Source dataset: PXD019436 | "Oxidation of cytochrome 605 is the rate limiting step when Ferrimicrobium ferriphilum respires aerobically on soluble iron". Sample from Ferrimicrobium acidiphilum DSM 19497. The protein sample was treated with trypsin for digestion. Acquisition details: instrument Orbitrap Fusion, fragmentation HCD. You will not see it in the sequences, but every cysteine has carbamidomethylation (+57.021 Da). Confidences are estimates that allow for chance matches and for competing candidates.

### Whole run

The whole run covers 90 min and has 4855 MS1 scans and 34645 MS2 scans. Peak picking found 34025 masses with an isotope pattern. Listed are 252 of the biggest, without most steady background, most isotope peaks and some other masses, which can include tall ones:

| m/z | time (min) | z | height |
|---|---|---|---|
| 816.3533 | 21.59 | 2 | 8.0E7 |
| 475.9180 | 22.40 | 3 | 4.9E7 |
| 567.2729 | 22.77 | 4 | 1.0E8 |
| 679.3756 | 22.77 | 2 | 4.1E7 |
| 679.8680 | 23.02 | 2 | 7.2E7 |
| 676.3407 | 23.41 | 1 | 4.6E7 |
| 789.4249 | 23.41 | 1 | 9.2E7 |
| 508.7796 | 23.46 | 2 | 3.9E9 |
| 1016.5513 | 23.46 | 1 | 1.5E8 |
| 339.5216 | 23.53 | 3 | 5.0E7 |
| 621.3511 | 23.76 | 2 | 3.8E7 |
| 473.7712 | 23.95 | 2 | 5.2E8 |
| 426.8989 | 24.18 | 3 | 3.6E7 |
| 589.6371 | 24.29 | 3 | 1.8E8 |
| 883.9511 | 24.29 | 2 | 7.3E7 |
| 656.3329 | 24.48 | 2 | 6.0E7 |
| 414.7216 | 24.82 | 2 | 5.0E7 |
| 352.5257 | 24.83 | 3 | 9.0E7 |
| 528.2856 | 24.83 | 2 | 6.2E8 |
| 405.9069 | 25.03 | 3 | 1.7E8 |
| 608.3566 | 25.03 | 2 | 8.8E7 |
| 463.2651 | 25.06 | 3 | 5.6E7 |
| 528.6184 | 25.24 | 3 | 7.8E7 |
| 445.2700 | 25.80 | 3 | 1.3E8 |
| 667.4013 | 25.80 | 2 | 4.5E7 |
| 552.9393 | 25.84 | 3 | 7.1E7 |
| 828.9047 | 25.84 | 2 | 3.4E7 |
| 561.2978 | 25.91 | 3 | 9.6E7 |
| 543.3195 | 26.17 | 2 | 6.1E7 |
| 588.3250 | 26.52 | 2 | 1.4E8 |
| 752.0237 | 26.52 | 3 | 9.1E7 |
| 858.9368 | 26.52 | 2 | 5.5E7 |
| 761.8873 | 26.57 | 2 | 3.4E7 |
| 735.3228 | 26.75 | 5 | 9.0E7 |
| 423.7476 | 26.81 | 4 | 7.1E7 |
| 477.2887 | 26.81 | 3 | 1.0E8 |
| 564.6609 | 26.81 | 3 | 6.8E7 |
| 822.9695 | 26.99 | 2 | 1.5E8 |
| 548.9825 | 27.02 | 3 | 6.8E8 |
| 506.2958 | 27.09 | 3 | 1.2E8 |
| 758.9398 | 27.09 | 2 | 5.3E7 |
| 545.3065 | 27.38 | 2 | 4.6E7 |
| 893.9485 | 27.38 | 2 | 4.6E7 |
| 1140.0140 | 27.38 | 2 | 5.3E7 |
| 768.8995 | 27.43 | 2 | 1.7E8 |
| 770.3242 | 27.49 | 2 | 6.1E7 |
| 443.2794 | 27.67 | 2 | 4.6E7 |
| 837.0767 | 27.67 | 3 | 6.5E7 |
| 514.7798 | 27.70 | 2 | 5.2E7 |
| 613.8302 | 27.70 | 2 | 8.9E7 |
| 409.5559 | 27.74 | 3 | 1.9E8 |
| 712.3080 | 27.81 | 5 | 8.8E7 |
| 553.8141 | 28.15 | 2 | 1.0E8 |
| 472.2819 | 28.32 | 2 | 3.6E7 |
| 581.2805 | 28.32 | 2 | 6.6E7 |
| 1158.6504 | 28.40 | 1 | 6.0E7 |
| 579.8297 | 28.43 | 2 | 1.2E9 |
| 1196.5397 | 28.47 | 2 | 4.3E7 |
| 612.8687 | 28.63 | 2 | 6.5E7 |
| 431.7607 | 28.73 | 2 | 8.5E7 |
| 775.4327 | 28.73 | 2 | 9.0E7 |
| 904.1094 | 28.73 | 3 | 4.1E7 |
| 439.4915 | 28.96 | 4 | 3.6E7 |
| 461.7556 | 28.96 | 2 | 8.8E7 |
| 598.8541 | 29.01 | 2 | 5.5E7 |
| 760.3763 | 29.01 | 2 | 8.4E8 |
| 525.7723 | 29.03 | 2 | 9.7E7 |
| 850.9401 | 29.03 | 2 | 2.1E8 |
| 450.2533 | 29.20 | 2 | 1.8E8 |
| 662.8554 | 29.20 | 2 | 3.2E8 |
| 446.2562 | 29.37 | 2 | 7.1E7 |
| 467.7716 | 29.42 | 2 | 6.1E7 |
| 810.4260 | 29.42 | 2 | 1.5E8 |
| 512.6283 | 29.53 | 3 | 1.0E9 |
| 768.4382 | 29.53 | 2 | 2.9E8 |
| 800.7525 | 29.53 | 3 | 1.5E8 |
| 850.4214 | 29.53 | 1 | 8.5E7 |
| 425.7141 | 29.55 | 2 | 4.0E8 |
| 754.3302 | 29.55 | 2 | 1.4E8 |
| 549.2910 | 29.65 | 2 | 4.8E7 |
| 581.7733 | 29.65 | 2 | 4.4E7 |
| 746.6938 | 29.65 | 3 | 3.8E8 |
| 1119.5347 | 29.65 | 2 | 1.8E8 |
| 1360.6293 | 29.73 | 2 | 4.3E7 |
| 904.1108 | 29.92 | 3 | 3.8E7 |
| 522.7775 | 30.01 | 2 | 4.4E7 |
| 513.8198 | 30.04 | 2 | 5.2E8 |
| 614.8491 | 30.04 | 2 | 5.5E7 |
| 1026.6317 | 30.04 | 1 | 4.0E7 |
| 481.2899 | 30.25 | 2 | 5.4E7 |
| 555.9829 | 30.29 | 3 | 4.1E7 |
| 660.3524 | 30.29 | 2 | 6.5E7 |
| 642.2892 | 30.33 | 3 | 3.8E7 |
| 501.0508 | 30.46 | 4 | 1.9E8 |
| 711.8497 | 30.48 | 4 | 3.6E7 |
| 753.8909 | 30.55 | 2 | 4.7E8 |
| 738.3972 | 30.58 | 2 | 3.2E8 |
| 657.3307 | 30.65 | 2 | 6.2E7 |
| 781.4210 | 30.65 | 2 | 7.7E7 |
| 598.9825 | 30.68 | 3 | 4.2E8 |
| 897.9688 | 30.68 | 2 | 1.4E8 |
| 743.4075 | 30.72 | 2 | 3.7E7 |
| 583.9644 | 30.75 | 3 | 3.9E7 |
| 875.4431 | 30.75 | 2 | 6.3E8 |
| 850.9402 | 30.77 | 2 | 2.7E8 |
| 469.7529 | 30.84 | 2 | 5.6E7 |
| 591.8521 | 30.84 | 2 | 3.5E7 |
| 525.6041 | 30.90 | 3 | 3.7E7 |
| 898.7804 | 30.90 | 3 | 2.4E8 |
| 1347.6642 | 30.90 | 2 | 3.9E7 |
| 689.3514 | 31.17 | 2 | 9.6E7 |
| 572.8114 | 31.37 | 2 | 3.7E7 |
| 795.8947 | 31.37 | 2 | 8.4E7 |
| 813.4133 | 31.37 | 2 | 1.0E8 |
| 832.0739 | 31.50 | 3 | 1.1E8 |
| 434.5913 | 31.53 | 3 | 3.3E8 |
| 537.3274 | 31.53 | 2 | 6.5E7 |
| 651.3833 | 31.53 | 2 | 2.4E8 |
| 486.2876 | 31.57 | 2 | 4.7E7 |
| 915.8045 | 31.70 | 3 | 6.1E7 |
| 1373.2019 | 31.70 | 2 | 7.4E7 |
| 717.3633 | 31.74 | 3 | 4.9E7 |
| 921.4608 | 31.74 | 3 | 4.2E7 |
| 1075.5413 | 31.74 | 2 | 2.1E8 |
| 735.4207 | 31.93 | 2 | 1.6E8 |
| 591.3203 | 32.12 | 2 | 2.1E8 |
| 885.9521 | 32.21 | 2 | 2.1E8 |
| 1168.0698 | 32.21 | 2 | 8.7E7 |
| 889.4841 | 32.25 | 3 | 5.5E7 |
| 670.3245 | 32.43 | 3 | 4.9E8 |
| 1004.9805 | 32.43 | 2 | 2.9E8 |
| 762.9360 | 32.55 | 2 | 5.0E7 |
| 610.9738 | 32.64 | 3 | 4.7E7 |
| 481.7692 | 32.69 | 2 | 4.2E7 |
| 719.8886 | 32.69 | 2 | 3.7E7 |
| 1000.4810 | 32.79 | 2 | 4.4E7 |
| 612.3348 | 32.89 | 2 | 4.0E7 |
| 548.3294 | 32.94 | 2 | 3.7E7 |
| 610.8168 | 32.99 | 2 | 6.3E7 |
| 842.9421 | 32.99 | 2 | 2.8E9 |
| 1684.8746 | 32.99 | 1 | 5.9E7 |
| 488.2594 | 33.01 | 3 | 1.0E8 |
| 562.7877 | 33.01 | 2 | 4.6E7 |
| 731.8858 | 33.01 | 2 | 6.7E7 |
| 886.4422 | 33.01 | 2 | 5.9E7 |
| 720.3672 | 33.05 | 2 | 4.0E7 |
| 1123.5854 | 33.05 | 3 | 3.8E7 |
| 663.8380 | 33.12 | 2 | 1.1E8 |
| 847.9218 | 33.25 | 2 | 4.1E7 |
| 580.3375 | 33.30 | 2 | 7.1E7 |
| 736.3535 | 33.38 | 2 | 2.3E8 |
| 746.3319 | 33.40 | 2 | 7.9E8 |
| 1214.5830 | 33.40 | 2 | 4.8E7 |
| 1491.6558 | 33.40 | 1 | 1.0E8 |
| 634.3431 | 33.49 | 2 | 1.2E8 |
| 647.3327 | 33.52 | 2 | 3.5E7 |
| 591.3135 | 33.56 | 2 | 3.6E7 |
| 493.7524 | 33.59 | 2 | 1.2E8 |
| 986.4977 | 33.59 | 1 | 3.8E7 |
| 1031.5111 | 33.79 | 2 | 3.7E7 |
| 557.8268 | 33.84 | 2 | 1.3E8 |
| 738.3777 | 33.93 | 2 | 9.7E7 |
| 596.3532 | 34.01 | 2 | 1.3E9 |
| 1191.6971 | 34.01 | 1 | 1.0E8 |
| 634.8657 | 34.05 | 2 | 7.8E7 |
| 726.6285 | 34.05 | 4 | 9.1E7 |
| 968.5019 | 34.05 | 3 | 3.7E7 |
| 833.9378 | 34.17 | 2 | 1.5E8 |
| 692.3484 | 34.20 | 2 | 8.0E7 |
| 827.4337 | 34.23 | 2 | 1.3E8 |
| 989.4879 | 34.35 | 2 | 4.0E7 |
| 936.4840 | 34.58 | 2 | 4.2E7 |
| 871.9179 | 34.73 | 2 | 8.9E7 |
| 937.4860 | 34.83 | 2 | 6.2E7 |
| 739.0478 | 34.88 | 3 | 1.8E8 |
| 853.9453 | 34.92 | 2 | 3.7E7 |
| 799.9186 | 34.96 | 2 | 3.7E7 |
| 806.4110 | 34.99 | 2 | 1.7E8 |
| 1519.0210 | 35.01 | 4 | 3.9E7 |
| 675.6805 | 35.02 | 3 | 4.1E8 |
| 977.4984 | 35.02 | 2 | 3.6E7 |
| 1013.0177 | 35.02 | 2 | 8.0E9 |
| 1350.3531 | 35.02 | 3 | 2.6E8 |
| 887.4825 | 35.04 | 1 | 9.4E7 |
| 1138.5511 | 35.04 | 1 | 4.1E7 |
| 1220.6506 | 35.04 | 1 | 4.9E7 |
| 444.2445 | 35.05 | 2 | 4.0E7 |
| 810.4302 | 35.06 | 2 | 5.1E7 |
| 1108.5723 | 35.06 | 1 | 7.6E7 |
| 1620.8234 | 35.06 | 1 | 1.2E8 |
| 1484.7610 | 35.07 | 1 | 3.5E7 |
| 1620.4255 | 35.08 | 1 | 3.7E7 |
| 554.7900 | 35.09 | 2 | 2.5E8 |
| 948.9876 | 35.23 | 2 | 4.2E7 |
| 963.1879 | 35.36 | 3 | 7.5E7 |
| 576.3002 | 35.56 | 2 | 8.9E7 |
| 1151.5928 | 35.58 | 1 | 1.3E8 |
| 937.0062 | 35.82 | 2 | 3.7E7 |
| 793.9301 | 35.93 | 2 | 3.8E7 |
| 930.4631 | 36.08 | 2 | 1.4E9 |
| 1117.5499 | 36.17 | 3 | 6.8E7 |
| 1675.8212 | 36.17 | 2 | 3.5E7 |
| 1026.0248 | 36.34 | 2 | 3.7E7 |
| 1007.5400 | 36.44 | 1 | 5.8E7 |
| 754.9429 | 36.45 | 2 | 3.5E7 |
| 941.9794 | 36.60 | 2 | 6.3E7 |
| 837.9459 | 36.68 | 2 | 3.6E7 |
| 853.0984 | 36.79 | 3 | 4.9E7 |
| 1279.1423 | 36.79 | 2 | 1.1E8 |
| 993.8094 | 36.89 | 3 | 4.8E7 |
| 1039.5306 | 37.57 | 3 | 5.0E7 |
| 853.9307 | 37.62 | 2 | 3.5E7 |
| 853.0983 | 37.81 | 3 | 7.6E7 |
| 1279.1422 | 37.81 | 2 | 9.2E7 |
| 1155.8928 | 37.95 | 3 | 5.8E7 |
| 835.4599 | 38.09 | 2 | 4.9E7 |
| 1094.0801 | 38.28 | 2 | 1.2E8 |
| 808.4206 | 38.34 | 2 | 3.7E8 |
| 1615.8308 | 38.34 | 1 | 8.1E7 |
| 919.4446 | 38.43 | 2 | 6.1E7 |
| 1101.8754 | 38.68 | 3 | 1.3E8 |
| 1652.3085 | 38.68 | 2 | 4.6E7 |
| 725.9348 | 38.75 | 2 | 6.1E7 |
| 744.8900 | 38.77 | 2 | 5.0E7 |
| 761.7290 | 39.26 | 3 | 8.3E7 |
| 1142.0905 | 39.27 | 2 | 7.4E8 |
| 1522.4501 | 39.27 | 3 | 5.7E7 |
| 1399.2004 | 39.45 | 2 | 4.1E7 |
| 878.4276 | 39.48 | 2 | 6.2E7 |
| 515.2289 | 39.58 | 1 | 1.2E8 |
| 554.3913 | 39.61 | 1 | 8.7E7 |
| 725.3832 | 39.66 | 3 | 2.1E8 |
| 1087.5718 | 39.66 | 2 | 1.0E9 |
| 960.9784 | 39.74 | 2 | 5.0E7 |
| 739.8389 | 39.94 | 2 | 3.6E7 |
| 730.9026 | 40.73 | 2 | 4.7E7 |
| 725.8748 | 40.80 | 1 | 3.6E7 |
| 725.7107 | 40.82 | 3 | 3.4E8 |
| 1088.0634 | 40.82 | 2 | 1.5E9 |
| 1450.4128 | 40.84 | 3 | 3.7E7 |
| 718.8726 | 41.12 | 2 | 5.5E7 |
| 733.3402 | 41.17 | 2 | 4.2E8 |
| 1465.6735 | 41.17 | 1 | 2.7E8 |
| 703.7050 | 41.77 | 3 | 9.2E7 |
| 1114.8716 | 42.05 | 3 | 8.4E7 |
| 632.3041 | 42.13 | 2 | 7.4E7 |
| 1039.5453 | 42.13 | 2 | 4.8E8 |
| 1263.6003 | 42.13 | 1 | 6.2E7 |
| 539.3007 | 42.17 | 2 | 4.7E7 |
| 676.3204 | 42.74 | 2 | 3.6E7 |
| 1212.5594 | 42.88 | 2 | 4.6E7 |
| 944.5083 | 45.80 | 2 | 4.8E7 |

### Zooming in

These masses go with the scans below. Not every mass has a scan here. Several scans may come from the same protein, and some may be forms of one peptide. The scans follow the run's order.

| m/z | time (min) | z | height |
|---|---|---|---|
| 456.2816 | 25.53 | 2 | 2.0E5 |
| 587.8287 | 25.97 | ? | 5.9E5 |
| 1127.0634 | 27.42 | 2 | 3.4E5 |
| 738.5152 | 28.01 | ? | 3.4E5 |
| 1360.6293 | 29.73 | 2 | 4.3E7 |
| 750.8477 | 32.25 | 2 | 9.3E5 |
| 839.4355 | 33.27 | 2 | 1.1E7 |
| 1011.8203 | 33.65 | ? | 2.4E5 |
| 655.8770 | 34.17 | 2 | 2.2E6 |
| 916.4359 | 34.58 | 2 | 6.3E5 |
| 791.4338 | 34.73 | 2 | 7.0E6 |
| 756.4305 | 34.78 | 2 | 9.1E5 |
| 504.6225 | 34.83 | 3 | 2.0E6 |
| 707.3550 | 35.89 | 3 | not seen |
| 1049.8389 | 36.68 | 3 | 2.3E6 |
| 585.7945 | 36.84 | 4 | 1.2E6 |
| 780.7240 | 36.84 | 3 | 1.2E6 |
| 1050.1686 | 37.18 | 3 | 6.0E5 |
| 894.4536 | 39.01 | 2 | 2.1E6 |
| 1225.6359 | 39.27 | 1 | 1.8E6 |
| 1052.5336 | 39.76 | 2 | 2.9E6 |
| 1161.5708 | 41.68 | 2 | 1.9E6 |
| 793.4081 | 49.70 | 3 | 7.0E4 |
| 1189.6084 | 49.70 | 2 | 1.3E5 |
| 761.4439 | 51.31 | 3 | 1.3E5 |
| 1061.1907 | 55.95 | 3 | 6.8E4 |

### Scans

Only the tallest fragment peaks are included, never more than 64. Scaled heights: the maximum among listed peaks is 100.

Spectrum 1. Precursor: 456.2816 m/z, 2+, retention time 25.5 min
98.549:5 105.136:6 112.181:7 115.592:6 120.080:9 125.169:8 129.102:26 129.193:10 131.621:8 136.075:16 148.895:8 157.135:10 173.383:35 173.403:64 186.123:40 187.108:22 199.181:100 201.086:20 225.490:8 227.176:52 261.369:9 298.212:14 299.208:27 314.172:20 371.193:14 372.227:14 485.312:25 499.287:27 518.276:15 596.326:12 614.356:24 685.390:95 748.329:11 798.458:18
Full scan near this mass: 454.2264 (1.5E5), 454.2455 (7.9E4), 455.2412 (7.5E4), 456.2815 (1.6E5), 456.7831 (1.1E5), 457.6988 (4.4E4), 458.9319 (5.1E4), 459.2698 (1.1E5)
Best match: ILAELGKPA
Confidence: 99%
Alternative assignments: none
Source protein: dTDP-glucose 4,6-dehydratase (rffG1, A0A0D8FY04)
Marked peaks:
186.12,internal-GK
187.11,y2
199.18,a2
201.09,internal-AE
227.18,b2
298.21,b3
299.21,internal-LGK
314.17,internal-LAE
371.19,internal-AELG
372.23,y4
485.31,y5
614.36,y6
685.39,y7
798.46,y8

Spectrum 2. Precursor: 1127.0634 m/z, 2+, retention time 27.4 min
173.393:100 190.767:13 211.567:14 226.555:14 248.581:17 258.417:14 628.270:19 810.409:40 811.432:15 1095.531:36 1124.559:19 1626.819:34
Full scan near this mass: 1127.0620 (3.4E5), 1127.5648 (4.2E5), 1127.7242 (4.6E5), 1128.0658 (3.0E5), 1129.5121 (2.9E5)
Best match: GQILTANGQVM[Oxidation]AGSVPSTSQYK
Confidence: 60%
Alternative assignments: none
Source protein: Penicillin-binding protein A (pbpA, A0A0D8FUB7), if the peptide is right
Marked peaks:
810.41,y7
1124.56,y11

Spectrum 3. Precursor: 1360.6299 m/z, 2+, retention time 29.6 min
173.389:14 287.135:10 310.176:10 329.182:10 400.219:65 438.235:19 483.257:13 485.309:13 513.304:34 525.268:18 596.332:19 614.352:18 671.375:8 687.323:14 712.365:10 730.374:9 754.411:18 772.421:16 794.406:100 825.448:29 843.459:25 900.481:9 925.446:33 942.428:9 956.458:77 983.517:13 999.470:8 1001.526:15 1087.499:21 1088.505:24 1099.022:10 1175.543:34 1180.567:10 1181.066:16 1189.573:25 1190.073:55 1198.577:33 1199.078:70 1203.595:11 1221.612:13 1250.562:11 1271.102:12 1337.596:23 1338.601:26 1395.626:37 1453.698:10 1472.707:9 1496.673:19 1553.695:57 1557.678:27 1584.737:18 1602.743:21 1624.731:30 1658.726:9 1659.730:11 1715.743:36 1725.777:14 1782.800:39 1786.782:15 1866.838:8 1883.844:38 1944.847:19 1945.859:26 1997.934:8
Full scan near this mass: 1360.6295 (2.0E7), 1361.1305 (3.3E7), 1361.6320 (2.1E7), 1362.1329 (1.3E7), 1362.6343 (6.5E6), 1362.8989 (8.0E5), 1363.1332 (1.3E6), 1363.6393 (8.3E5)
Best match: no peptide assigned

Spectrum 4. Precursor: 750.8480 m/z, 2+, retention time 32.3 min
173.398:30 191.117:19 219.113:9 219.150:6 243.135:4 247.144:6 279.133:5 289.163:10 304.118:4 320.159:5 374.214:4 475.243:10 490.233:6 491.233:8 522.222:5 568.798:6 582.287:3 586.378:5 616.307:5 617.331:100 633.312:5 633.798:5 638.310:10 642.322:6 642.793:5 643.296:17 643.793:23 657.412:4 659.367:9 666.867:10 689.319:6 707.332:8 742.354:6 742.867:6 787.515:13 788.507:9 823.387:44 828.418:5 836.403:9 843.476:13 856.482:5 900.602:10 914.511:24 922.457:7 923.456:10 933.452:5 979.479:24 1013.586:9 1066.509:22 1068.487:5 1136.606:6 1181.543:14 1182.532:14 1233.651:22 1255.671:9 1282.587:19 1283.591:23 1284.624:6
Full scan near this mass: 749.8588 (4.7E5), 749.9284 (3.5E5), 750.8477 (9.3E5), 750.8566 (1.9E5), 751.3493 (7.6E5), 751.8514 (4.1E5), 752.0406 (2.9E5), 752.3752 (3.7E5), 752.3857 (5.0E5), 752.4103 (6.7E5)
Best match: AFTDSGVANYWGGR
Confidence: 99%
Alternative assignments: none
Source protein: 4-(Hydroxymethyl)benzenesulfonate dehydrogenase TsaD1 (tsaD1, A0A0D8FVS9)
Marked peaks:
191.12,a2
219.11,b2
289.16,y3
320.16,b3
475.24,y4
522.22,b5
638.31,y5
823.39,y7
922.46,y8
979.48,y9
1066.51,y10
1181.54,y11
1282.59,y12
1283.59,y12 M+1

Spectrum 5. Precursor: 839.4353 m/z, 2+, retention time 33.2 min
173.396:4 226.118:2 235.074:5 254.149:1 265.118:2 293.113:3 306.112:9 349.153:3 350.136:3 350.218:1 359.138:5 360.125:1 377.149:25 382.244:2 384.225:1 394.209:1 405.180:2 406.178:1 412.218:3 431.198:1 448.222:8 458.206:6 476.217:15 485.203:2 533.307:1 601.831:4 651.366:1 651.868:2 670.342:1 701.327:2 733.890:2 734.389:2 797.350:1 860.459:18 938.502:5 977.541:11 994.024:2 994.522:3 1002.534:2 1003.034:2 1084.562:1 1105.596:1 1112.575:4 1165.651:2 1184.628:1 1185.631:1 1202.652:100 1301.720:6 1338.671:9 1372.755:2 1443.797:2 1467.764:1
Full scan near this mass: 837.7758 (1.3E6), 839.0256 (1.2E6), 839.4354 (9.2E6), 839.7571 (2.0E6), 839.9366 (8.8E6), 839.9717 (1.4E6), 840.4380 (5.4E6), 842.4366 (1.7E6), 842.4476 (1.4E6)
Best match: SM[Oxidation]AAVPQPSFIASSLR
Confidence: 90%
Alternative assignments: none
Source protein: AhpC/TSA family protein (FEAC_19460, A0A0D8FT96)
Marked peaks:
226.12,internal-PQ
235.07,b2
306.11,b3
349.15,a4
359.14,b4-H2O
377.15,b4
412.22,b5-CH4SO
448.22,a5
458.21,b5-H2O
476.22,b5
533.31,y5
601.83,y11++
651.37,y12++
651.87,y12++ M+1
701.33,b7
977.54,y9
1105.60,y10
1185.63,y11-NH3
1202.65,y11
1301.72,y12
1372.76,y13
1443.80,y14

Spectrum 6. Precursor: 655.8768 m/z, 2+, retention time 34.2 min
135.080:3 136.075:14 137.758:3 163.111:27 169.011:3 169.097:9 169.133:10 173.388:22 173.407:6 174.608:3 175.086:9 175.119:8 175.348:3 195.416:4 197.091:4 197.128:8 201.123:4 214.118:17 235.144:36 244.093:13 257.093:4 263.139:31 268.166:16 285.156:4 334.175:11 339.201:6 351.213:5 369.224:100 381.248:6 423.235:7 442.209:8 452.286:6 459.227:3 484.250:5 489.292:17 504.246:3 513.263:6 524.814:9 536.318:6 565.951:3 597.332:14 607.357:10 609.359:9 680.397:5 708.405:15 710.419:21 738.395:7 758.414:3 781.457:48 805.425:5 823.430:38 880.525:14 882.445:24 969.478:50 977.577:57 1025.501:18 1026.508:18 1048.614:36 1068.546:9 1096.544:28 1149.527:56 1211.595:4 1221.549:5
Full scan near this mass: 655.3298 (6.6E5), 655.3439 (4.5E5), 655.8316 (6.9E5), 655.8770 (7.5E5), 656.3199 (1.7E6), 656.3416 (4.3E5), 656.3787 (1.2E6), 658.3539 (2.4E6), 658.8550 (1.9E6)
Best match: YVAPVAILDPPR
Confidence: 99%
Alternative assignments: none
Source protein: 4-(Hydroxymethyl)benzenesulfonate dehydrogenase TsaD1 (tsaD1, A0A0D8FVS9)
Marked peaks:
136.08,imm Y
169.10,internal-AP
169.13,internal-PV-CO
175.12,y1
197.13,internal-PV
235.14,a2
263.14,b2
268.17,internal-VAP
334.18,b3
339.20,internal-APVA
351.21,y3-H2O
369.22,y3
381.25,internal-PVAI
484.25,y4
489.29,y9++
524.81,y10++
597.33,y5
609.36,internal-PVAILD
710.42,y6
781.46,y7
880.53,y8
977.58,y9
1048.61,y10

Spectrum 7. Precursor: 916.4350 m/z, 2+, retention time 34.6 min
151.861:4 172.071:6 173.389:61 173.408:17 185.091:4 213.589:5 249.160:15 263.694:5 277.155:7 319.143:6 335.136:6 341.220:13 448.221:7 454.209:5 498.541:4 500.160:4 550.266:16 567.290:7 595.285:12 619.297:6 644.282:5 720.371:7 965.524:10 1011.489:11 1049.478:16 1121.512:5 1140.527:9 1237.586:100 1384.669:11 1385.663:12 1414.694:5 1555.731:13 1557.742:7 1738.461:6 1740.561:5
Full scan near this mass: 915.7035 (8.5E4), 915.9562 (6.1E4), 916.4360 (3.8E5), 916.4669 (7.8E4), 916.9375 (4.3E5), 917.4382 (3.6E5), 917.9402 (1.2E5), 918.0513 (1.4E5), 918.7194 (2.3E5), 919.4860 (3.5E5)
Best match: LYGNFPEYQRYPDLG
Confidence: 90%
Alternative assignments: none
Source protein: 4-(Hydroxymethyl)benzenesulfonate dehydrogenase TsaD1 (tsaD1, A0A0D8FVS9)
Marked peaks:
172.07,internal-GN
249.16,a2
277.16,b2
319.14,internal-GNF
335.14,internal-YGN
448.22,b4
567.29,a5
595.29,b5
619.30,y10++
720.37,y6
1011.49,y8
1140.53,y9
1237.59,y10
1384.67,y11
1385.66,y11 M+1
1555.73,y13

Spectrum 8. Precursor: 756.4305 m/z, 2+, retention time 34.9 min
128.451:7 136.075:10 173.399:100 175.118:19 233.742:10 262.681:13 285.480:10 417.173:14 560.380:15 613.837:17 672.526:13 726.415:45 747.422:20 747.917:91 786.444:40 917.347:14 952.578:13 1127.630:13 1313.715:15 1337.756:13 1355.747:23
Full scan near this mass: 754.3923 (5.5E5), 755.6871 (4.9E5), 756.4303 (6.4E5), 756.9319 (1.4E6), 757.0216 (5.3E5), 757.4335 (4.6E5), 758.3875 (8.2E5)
Best match: RVEIIDLLAQGER
Confidence: 90%
Alternative assignments: none
Source protein: HTH-type transcriptional repressor CzrA (czrA2, A0A0D8FSF3)
Marked peaks:
175.12,y1
726.42,b6
747.42,precursor-H2O++
747.92,precursor-NH3++
786.44,y7
952.58,b8
1127.63,y10
1355.75,y12

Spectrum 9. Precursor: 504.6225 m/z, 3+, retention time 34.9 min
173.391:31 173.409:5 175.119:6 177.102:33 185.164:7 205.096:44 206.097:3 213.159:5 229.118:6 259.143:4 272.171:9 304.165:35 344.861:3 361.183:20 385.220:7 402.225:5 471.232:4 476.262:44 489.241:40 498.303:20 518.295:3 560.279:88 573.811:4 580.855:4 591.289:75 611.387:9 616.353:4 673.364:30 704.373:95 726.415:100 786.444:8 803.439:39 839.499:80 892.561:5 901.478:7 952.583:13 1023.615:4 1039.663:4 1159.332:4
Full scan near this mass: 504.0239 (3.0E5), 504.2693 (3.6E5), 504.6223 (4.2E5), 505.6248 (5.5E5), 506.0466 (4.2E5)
Same neutral mass as scan 8, in a different charge state and at about the same time. Recurring here: that scan's b6, b8, y1 and y7.
Best match: RVEIIDLLAQGER
Confidence: 99%
Alternative assignments: none
Source protein: HTH-type transcriptional repressor CzrA (czrA2, A0A0D8FSF3)
Marked peaks:
175.12,y1
229.12,internal-VE
304.17,y2
361.18,y3
385.22,b3
471.23,y4-H2O
489.24,y4
498.30,b4
560.28,y5
611.39,b5
673.36,y6
726.42,b6
786.44,y7
839.50,b7
901.48,y8
952.58,b8
1023.62,b9

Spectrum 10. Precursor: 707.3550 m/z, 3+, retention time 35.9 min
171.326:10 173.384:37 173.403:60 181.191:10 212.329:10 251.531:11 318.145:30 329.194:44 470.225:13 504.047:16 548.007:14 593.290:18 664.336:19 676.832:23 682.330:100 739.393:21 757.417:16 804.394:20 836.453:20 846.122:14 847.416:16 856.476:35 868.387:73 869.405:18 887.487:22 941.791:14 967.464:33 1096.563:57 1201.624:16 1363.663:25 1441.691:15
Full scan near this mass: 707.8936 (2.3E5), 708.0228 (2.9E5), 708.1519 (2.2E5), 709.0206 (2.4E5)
Best match: SAISEVGLPEGLVGM[Oxidation]ATETSR
Confidence: 90%
Alternative assignments: none
Source protein: Gamma-glutamyl phosphate reductase (proA, A0A0D8FY30)
Marked peaks:
470.23,b5-H2O
593.29,y5
664.34,y6
682.33,y13++
739.39,b8-H2O
757.42,b8
804.39,y8-CH4SO
836.45,b9-H2O
868.39,y8
967.46,y9
1363.66,y13

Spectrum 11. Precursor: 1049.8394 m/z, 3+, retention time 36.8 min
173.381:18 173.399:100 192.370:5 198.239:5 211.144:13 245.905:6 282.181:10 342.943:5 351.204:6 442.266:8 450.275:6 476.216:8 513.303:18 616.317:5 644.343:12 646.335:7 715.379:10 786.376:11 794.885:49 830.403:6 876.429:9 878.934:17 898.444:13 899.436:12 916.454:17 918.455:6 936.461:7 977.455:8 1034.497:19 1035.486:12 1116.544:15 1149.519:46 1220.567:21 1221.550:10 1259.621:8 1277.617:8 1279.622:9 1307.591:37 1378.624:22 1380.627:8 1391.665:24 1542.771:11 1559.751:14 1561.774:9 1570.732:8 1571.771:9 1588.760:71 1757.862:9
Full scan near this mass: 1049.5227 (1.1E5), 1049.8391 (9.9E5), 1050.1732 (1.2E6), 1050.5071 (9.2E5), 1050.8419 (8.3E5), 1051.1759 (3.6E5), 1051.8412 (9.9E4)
Best match: TGAVLAMASNPTYNPAPLASAN[Deamidated]GTTEQNAWK
Confidence: 98%
Alternative assignments: none
Source protein: Penicillin-binding protein A (pbpA, A0A0D8FUB7)
Marked peaks:
211.14,internal-PL
282.18,internal-APL
442.27,b5
450.28,internal-PAPLA
476.22,internal-NPTY
513.30,b6
644.34,b7
646.34,y5
715.38,b8
786.38,y15-NH3++
794.89,y15++
830.40,y16++
876.43,y7
878.93,y17++
898.44,b10-H2O
899.44,b10-NH3
916.45,b10
977.46,y8
1034.50,y9
1116.54,y21++
1149.52,y10
1220.57,y11
1259.62,b13-H2O
1277.62,b13
1307.59,y12
1378.62,y13
1391.67,b14
1559.75,b16
1570.73,y15-H2O
1588.76,y15

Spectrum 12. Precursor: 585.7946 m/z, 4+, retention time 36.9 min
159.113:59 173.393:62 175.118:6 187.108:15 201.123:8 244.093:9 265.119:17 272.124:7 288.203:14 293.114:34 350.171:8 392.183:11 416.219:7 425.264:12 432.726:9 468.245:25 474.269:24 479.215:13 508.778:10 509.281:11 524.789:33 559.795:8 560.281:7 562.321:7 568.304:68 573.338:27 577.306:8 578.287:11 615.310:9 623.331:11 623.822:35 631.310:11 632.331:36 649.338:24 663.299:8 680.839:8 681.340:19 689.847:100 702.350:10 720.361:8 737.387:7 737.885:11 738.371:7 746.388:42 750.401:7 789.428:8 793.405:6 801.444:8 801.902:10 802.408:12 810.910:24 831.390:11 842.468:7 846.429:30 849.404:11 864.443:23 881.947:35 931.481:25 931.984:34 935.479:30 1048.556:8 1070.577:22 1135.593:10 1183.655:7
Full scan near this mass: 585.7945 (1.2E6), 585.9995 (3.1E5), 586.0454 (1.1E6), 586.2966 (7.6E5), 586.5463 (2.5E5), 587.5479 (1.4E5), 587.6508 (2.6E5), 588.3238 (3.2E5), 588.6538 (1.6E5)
Best match: SVYEVAAEIDQSLANTSHHLR
Confidence: 99%
Alternative assignments: none
Source protein: HTH-type transcriptional repressor CzrA (czrA2, A0A0D8FSF3)
Marked peaks:
159.11,a2
175.12,y1
187.11,b2
201.12,internal-SL
244.09,internal-DQ
265.12,internal-YE-CO
272.12,internal-AAE
288.20,y2
293.11,internal-YE
350.17,b3
392.18,internal-VYE
425.26,y3
432.73,y7++
468.25,y8++
479.22,b4
524.79,y9++
559.80,y10-NH3++
562.32,y4
568.30,y10++
578.29,b5
623.33,y11-H2O++
623.82,y11-NH3++
631.31,b6-H2O
632.33,y11++
680.84,y12-H2O++
681.34,y12-NH3++
689.85,y12++
702.35,b7-H2O
720.36,b7
737.39,y13-H2O++
737.89,y13-NH3++
746.39,y13++
750.40,y6
801.90,y14-H2O++
802.41,y14-H2O++ M+1
810.91,y14++
831.39,b8-H2O
846.43,y15++
849.40,b8
864.44,y7
881.95,y16++
931.48,y17++
931.98,y17++ M+1
935.48,y8
1048.56,y9
1135.59,y10
Probable second peptide in the scan: AKLETLADLDIVGEIR (3+), giving y4 474.27, y5 573.34, y7 801.44, b8 842.47, b10 1070.58, b11 1183.66

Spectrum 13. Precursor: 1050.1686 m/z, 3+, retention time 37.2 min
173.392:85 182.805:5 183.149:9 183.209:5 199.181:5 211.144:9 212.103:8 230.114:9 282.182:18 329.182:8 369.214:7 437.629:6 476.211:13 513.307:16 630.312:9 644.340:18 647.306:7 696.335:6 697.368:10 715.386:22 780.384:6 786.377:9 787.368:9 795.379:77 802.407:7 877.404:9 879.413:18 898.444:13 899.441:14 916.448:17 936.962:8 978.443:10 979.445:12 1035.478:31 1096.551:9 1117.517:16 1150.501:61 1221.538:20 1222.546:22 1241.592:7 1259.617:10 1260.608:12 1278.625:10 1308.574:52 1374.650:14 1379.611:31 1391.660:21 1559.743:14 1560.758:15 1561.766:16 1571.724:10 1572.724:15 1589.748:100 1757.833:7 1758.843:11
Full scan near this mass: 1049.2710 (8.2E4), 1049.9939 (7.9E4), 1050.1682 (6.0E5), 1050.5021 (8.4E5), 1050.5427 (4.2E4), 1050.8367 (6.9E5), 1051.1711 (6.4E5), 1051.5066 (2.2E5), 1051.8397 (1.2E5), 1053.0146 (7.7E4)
Against scan 11, the neutral mass is about 0.99 Da heavier. Shared peaks include that scan's b6, b7, b8, b10, b14 and b16. Moved by the same mass: that scan's y7 to 877.40, y8 to 978.44, y9 to 1035.48, y10 to 1150.50, y11 to 1221.54.
Best match: TGAVLAMASNPTYNPAPLASAN[Deamidated]GTTEQN[Deamidated]AWK
Confidence: 50%
Alternative assignments: TGAVLAMASNPTYNPAPLASAN[Deamidated]GTTEQ[Deamidated]NAWK (confidence 45%)
Source protein: Penicillin-binding protein A (pbpA, A0A0D8FUB7)
Marked peaks (first sequence):
183.15,internal-PL-CO
211.14,internal-PL
212.10,b3-H2O
230.11,b3
282.18,internal-APL
329.18,b4
369.21,internal-PLAS
476.21,internal-NPTY
513.31,b6
644.34,b7
647.31,y5
697.37,b8-H2O
715.39,b8
786.38,y15-H2O++
795.38,y15++
802.41,b9
877.40,y7
879.41,y17++
898.44,b10-H2O
899.44,b10-NH3
916.45,b10
978.44,y8
979.45,y8 M+1
1035.48,y9
1096.55,b12-H2O
1150.50,y10
1221.54,y11
1222.55,y11 M+1
1259.62,b13-H2O
1260.61,b13-NH3
1308.57,y12
1374.65,b14-NH3
1379.61,y13
1391.66,b14
1559.74,b16
1560.76,b16 M+1
1561.77,b16 M+2
1571.72,y15-H2O
1572.72,y15-NH3
1589.75,y15
1757.83,y17
1758.84,y17 M+1

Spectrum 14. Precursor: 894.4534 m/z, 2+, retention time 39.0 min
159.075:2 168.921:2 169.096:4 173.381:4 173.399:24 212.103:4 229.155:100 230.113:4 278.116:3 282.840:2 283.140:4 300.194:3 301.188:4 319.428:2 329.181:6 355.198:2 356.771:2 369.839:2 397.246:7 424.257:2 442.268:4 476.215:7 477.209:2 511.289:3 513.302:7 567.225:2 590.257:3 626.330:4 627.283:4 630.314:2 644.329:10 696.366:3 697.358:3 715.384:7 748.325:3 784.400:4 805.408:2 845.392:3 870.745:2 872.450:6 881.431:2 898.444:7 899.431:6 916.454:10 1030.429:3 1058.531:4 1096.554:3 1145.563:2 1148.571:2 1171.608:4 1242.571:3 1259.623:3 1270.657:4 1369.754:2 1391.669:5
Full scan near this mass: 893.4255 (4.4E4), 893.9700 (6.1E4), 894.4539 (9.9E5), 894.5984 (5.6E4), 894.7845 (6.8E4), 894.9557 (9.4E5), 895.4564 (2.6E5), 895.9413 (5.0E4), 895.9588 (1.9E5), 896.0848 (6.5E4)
Against scan 11, this peptide measures about 1359.60 Da lighter. Recurring here: that scan's b5, b6, b8, b10 and b14. Shifted by that mass: scan 11's y15 to 229.16 (y2 here).
Best match: TGAVLAMASNPTYNPAPL
Confidence: 99%
Alternative assignments: none
Source protein: Penicillin-binding protein A (pbpA, A0A0D8FUB7)
Marked peaks:
159.08,b2
169.10,internal-PA
212.10,b3-H2O
229.16,y2
230.11,b3
278.12,internal-YN
283.14,internal-NPA
300.19,y3
301.19,a4
329.18,b4
397.25,y4
424.26,b5-H2O
442.27,b5
476.22,internal-NPTY
511.29,y5
513.30,b6
626.33,b7-H2O
697.36,b8-H2O
715.38,b8
784.40,b9-H2O
872.45,y8
898.44,b10-H2O
899.43,b10-NH3
916.45,b10
1096.55,b12-H2O
1259.62,b13-H2O
1391.67,b14

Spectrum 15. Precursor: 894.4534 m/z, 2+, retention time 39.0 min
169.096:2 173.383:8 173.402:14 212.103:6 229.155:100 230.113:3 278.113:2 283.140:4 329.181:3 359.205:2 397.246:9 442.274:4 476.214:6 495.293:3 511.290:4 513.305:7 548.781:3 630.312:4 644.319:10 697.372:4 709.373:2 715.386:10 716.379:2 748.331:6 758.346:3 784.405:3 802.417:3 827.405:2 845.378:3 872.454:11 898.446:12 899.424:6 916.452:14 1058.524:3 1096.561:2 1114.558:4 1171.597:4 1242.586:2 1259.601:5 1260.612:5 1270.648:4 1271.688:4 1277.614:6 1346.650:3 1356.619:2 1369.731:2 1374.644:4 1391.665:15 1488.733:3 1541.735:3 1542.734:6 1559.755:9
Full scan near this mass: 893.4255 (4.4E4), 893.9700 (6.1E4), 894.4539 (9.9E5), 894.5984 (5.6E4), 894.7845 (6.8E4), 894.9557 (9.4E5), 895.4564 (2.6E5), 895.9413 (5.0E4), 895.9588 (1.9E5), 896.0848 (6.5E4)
The same precursor as scan 14 and at about the same time. Recurring here: scan 14's b6, b8, b10, b14, y2, y4, y5 and y8.
Best match: TGAVLAMASNPTYNPAPL
Confidence: 99%
Alternative assignments: none
Source protein: Penicillin-binding protein A (pbpA, A0A0D8FUB7)
Marked peaks:
169.10,internal-PA
212.10,b3-H2O
229.16,y2
230.11,b3
278.11,internal-YN
283.14,internal-NPA
329.18,b4
397.25,y4
442.27,b5
476.21,internal-NPTY
495.29,b6-H2O
511.29,y5
513.31,b6
697.37,b8-H2O
715.39,b8
784.41,b9-H2O
802.42,b9
872.45,y8
898.45,b10-H2O
899.42,b10-NH3
916.45,b10
1096.56,b12-H2O
1114.56,b12
1259.60,b13-H2O
1260.61,b13-NH3
1277.61,b13
1346.65,y13
1374.64,b14-NH3
1391.67,b14
1488.73,b15
1541.74,b16-H2O
1542.73,b16-NH3
1559.76,b16

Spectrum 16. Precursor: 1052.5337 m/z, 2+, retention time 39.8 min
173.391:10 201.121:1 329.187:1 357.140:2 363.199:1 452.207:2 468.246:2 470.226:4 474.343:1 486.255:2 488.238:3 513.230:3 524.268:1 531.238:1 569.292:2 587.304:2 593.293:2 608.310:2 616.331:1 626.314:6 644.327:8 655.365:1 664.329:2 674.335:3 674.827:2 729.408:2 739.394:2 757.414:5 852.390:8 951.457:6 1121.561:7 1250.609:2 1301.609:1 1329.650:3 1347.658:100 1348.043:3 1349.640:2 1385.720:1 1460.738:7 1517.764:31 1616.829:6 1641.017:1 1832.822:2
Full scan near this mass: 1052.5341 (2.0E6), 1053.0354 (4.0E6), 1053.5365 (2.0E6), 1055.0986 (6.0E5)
Compared with scan 10, this peptide measures about 15.99 Da lighter. Recurring here: that scan's b8, y5 and y6. Shifted by that mass, divided by the ion's charge: scan 10's y8 to 852.39, y9 to 951.46, y13 to 1347.66, y13++ to 674.34.
Best match: SAISEVGLPEGLVGMATETSR
Confidence: 99%
Alternative assignments: none
Source protein: Gamma-glutamyl phosphate reductase (proA, A0A0D8FY30)
Marked peaks:
363.20,y3
470.23,b5-H2O
488.24,b5
524.27,y10-NH3++
569.29,b6-H2O
587.30,b6
593.29,y5
616.33,a7
626.31,b7-H2O
644.33,b7
664.33,y6
674.34,y13++
739.39,b8-H2O
757.41,b8
852.39,y8
951.46,y9
1121.56,y11
1250.61,y12
1329.65,y13-H2O
1347.66,y13
1460.74,y14
1517.76,y15
1616.83,y16

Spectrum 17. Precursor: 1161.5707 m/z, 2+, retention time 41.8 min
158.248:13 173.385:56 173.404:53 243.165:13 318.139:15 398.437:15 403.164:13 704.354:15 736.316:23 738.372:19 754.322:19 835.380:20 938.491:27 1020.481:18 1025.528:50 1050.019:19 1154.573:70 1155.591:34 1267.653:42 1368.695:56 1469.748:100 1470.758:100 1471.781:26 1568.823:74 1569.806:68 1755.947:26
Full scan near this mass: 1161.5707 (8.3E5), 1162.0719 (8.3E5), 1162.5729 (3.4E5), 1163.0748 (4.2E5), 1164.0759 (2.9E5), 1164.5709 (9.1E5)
Best match: SYTTDSVVTTLQ[Deamidated]SSLQQTAYK
Confidence: 90%
Alternative assignments: none
Source protein: Penicillin-binding protein A (pbpA, A0A0D8FUB7)
Marked peaks:
736.32,b7-H2O
738.37,y6
754.32,b7
835.38,b8-H2O
938.49,y8
1025.53,y9
1154.57,y10
1267.65,y11
1368.70,y12
1469.75,y13
1470.76,y13 M+1
1568.82,y14

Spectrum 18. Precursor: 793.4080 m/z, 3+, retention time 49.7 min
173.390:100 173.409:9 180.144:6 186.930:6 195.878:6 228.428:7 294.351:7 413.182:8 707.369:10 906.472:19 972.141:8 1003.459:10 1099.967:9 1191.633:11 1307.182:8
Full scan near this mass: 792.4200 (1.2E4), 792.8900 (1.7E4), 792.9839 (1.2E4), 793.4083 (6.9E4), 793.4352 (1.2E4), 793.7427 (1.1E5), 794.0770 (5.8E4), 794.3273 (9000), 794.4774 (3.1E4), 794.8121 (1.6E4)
Best match: VSSLASDDLDLAATLAQEVNAFK
Confidence: 60%
Alternative assignments: none
Source protein: 4-(Hydroxymethyl)benzenesulfonate dehydrogenase TsaD1 (tsaD1, A0A0D8FVS9), if the peptide is right
Marked peaks:
707.37,y6
906.47,y8
1003.46,b10
1191.63,y11

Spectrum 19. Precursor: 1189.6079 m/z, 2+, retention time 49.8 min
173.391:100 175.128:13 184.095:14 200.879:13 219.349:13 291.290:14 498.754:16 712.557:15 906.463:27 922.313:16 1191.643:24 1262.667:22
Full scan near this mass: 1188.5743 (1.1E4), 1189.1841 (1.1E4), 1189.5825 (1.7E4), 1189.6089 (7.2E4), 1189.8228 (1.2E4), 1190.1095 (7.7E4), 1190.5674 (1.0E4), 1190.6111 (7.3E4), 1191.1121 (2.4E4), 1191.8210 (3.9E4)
Best match: VSSLASDDLDLAATLAQEVNAFK
Confidence: 60%
Alternative assignments: none
Source protein: 4-(Hydroxymethyl)benzenesulfonate dehydrogenase TsaD1 (tsaD1, A0A0D8FVS9), if the peptide is right
Marked peaks:
906.46,y8
1191.64,y11
1262.67,y12

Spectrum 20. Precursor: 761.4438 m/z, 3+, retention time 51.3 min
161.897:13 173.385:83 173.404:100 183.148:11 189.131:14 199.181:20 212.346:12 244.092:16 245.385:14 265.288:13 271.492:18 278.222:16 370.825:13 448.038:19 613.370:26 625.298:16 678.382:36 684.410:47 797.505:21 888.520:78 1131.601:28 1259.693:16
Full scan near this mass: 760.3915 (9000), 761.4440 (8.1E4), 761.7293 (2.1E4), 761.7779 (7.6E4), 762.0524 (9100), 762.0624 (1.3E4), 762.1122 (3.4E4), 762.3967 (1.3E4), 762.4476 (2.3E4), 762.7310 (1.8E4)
Best match: LIPLFAALALQDQPLPLYASK
Confidence: 60%
Alternative assignments: none
Source protein: dTDP-glucose 4,6-dehydratase (rffG1, A0A0D8FY04), if the peptide is right
Marked peaks:
199.18,a2
613.37,internal-PLFAAL
678.38,y6
888.52,y8
1131.60,y10

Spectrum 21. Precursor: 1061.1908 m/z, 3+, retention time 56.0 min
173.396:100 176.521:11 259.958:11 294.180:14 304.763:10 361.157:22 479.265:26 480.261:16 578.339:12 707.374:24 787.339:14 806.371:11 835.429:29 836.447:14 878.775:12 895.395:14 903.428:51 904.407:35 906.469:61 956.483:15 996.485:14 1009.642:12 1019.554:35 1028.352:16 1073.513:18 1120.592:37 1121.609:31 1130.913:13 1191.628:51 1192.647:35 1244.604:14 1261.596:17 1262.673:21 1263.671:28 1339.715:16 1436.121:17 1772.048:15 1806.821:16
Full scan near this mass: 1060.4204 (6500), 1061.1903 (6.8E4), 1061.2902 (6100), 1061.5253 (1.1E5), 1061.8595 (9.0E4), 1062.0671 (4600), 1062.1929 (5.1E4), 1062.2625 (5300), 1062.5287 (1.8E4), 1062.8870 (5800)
Best match: M[Oxidation]NVSN[Deamidated]GALVSSLASDDLDLAATLAQEVNAFK
Confidence: 85%
Alternative assignments: none
Source protein: 4-(Hydroxymethyl)benzenesulfonate dehydrogenase TsaD1 (tsaD1, A0A0D8FVS9)
Marked peaks:
294.18,y2
361.16,b3
479.27,y4
578.34,y5
707.37,y6
787.34,b8-NH3
835.43,y7
903.43,b9
906.47,y8
996.49,y19++
1019.55,y9
1120.59,y10
1191.63,y11
1244.60,b13-NH3
1261.60,b13
1262.67,y12
1263.67,y12 M+1
1806.82,b18

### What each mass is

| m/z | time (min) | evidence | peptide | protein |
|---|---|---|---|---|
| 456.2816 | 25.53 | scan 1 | ILAELGKPA | rffG1 |
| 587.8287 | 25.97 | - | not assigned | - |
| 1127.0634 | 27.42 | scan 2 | GQILTANGQVM[Oxidation]AGSVPSTSQYK (uncertain) | pbpA, if the peptide is right |
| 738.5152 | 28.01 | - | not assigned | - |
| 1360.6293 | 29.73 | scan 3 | not assigned | - |
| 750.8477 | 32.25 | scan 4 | AFTDSGVANYWGGR | tsaD1 |
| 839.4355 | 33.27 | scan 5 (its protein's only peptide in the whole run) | SM[Oxidation]AAVPQPSFIASSLR | AhpC/TSA family protein (A0A0D8FT96) (rests on one peptide) |
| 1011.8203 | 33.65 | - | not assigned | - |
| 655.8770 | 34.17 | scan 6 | YVAPVAILDPPR | tsaD1 |
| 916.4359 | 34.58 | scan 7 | LYGNFPEYQRYPDLG | tsaD1 |
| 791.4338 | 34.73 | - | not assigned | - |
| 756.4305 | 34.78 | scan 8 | RVEIIDLLAQGER | czrA2 |
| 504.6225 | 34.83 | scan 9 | RVEIIDLLAQGER | czrA2 |
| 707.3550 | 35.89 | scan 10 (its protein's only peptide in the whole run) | SAISEVGLPEGLVGM[Oxidation]ATETSR | proA (rests on one peptide) |
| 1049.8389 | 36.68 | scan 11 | TGAVLAMASNPTYNPAPLASAN[Deamidated]GTTEQNAWK | pbpA |
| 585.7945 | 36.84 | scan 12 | SVYEVAAEIDQSLANTSHHLR | czrA2 |
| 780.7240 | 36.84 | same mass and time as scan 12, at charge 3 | SVYEVAAEIDQSLANTSHHLR | czrA2 |
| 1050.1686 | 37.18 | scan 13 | TGAVLAMASNPTYNPAPLASAN[Deamidated]GTTEQN[Deamidated]AWK (site uncertain) | pbpA |
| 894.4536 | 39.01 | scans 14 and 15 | TGAVLAMASNPTYNPAPL | pbpA |
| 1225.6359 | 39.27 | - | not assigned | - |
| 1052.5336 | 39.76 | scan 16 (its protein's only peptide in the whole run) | SAISEVGLPEGLVGMATETSR | proA (rests on one peptide) |
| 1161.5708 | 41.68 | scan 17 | SYTTDSVVTTLQ[Deamidated]SSLQQTAYK | pbpA |
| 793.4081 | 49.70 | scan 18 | VSSLASDDLDLAATLAQEVNAFK (uncertain) | tsaD1, if the peptide is right |
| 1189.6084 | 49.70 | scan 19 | VSSLASDDLDLAATLAQEVNAFK (uncertain) | tsaD1, if the peptide is right |
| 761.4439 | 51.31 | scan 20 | LIPLFAALALQDQPLPLYASK (uncertain) | rffG1, if the peptide is right |
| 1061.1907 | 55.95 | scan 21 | M[Oxidation]NVSN[Deamidated]GALVSSLASDDLDLAATLAQEVNAFK | tsaD1 |

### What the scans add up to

- Scans 4, 6, 7 and 21: 4 peptides of 4-(Hydroxymethyl)benzenesulfonate dehydrogenase TsaD1 (tsaD1, A0A0D8FVS9). These scans cover residues 23-36, 382-393, 422-452 and 498-512 of its 512 residues. Scans 18 and 19 may belong here too.
- Scans 8, 9 and 12: 2 peptides of HTH-type transcriptional repressor CzrA (czrA2, A0A0D8FSF3). These scans cover residues 22-55 of its 232 residues.
- Scans 11, 13, 14, 15 and 17: 3 peptides of Penicillin-binding protein A (pbpA, A0A0D8FUB7). These scans cover residues 126-146 and 162-192 of its 490 residues. Scan 2 may belong here too.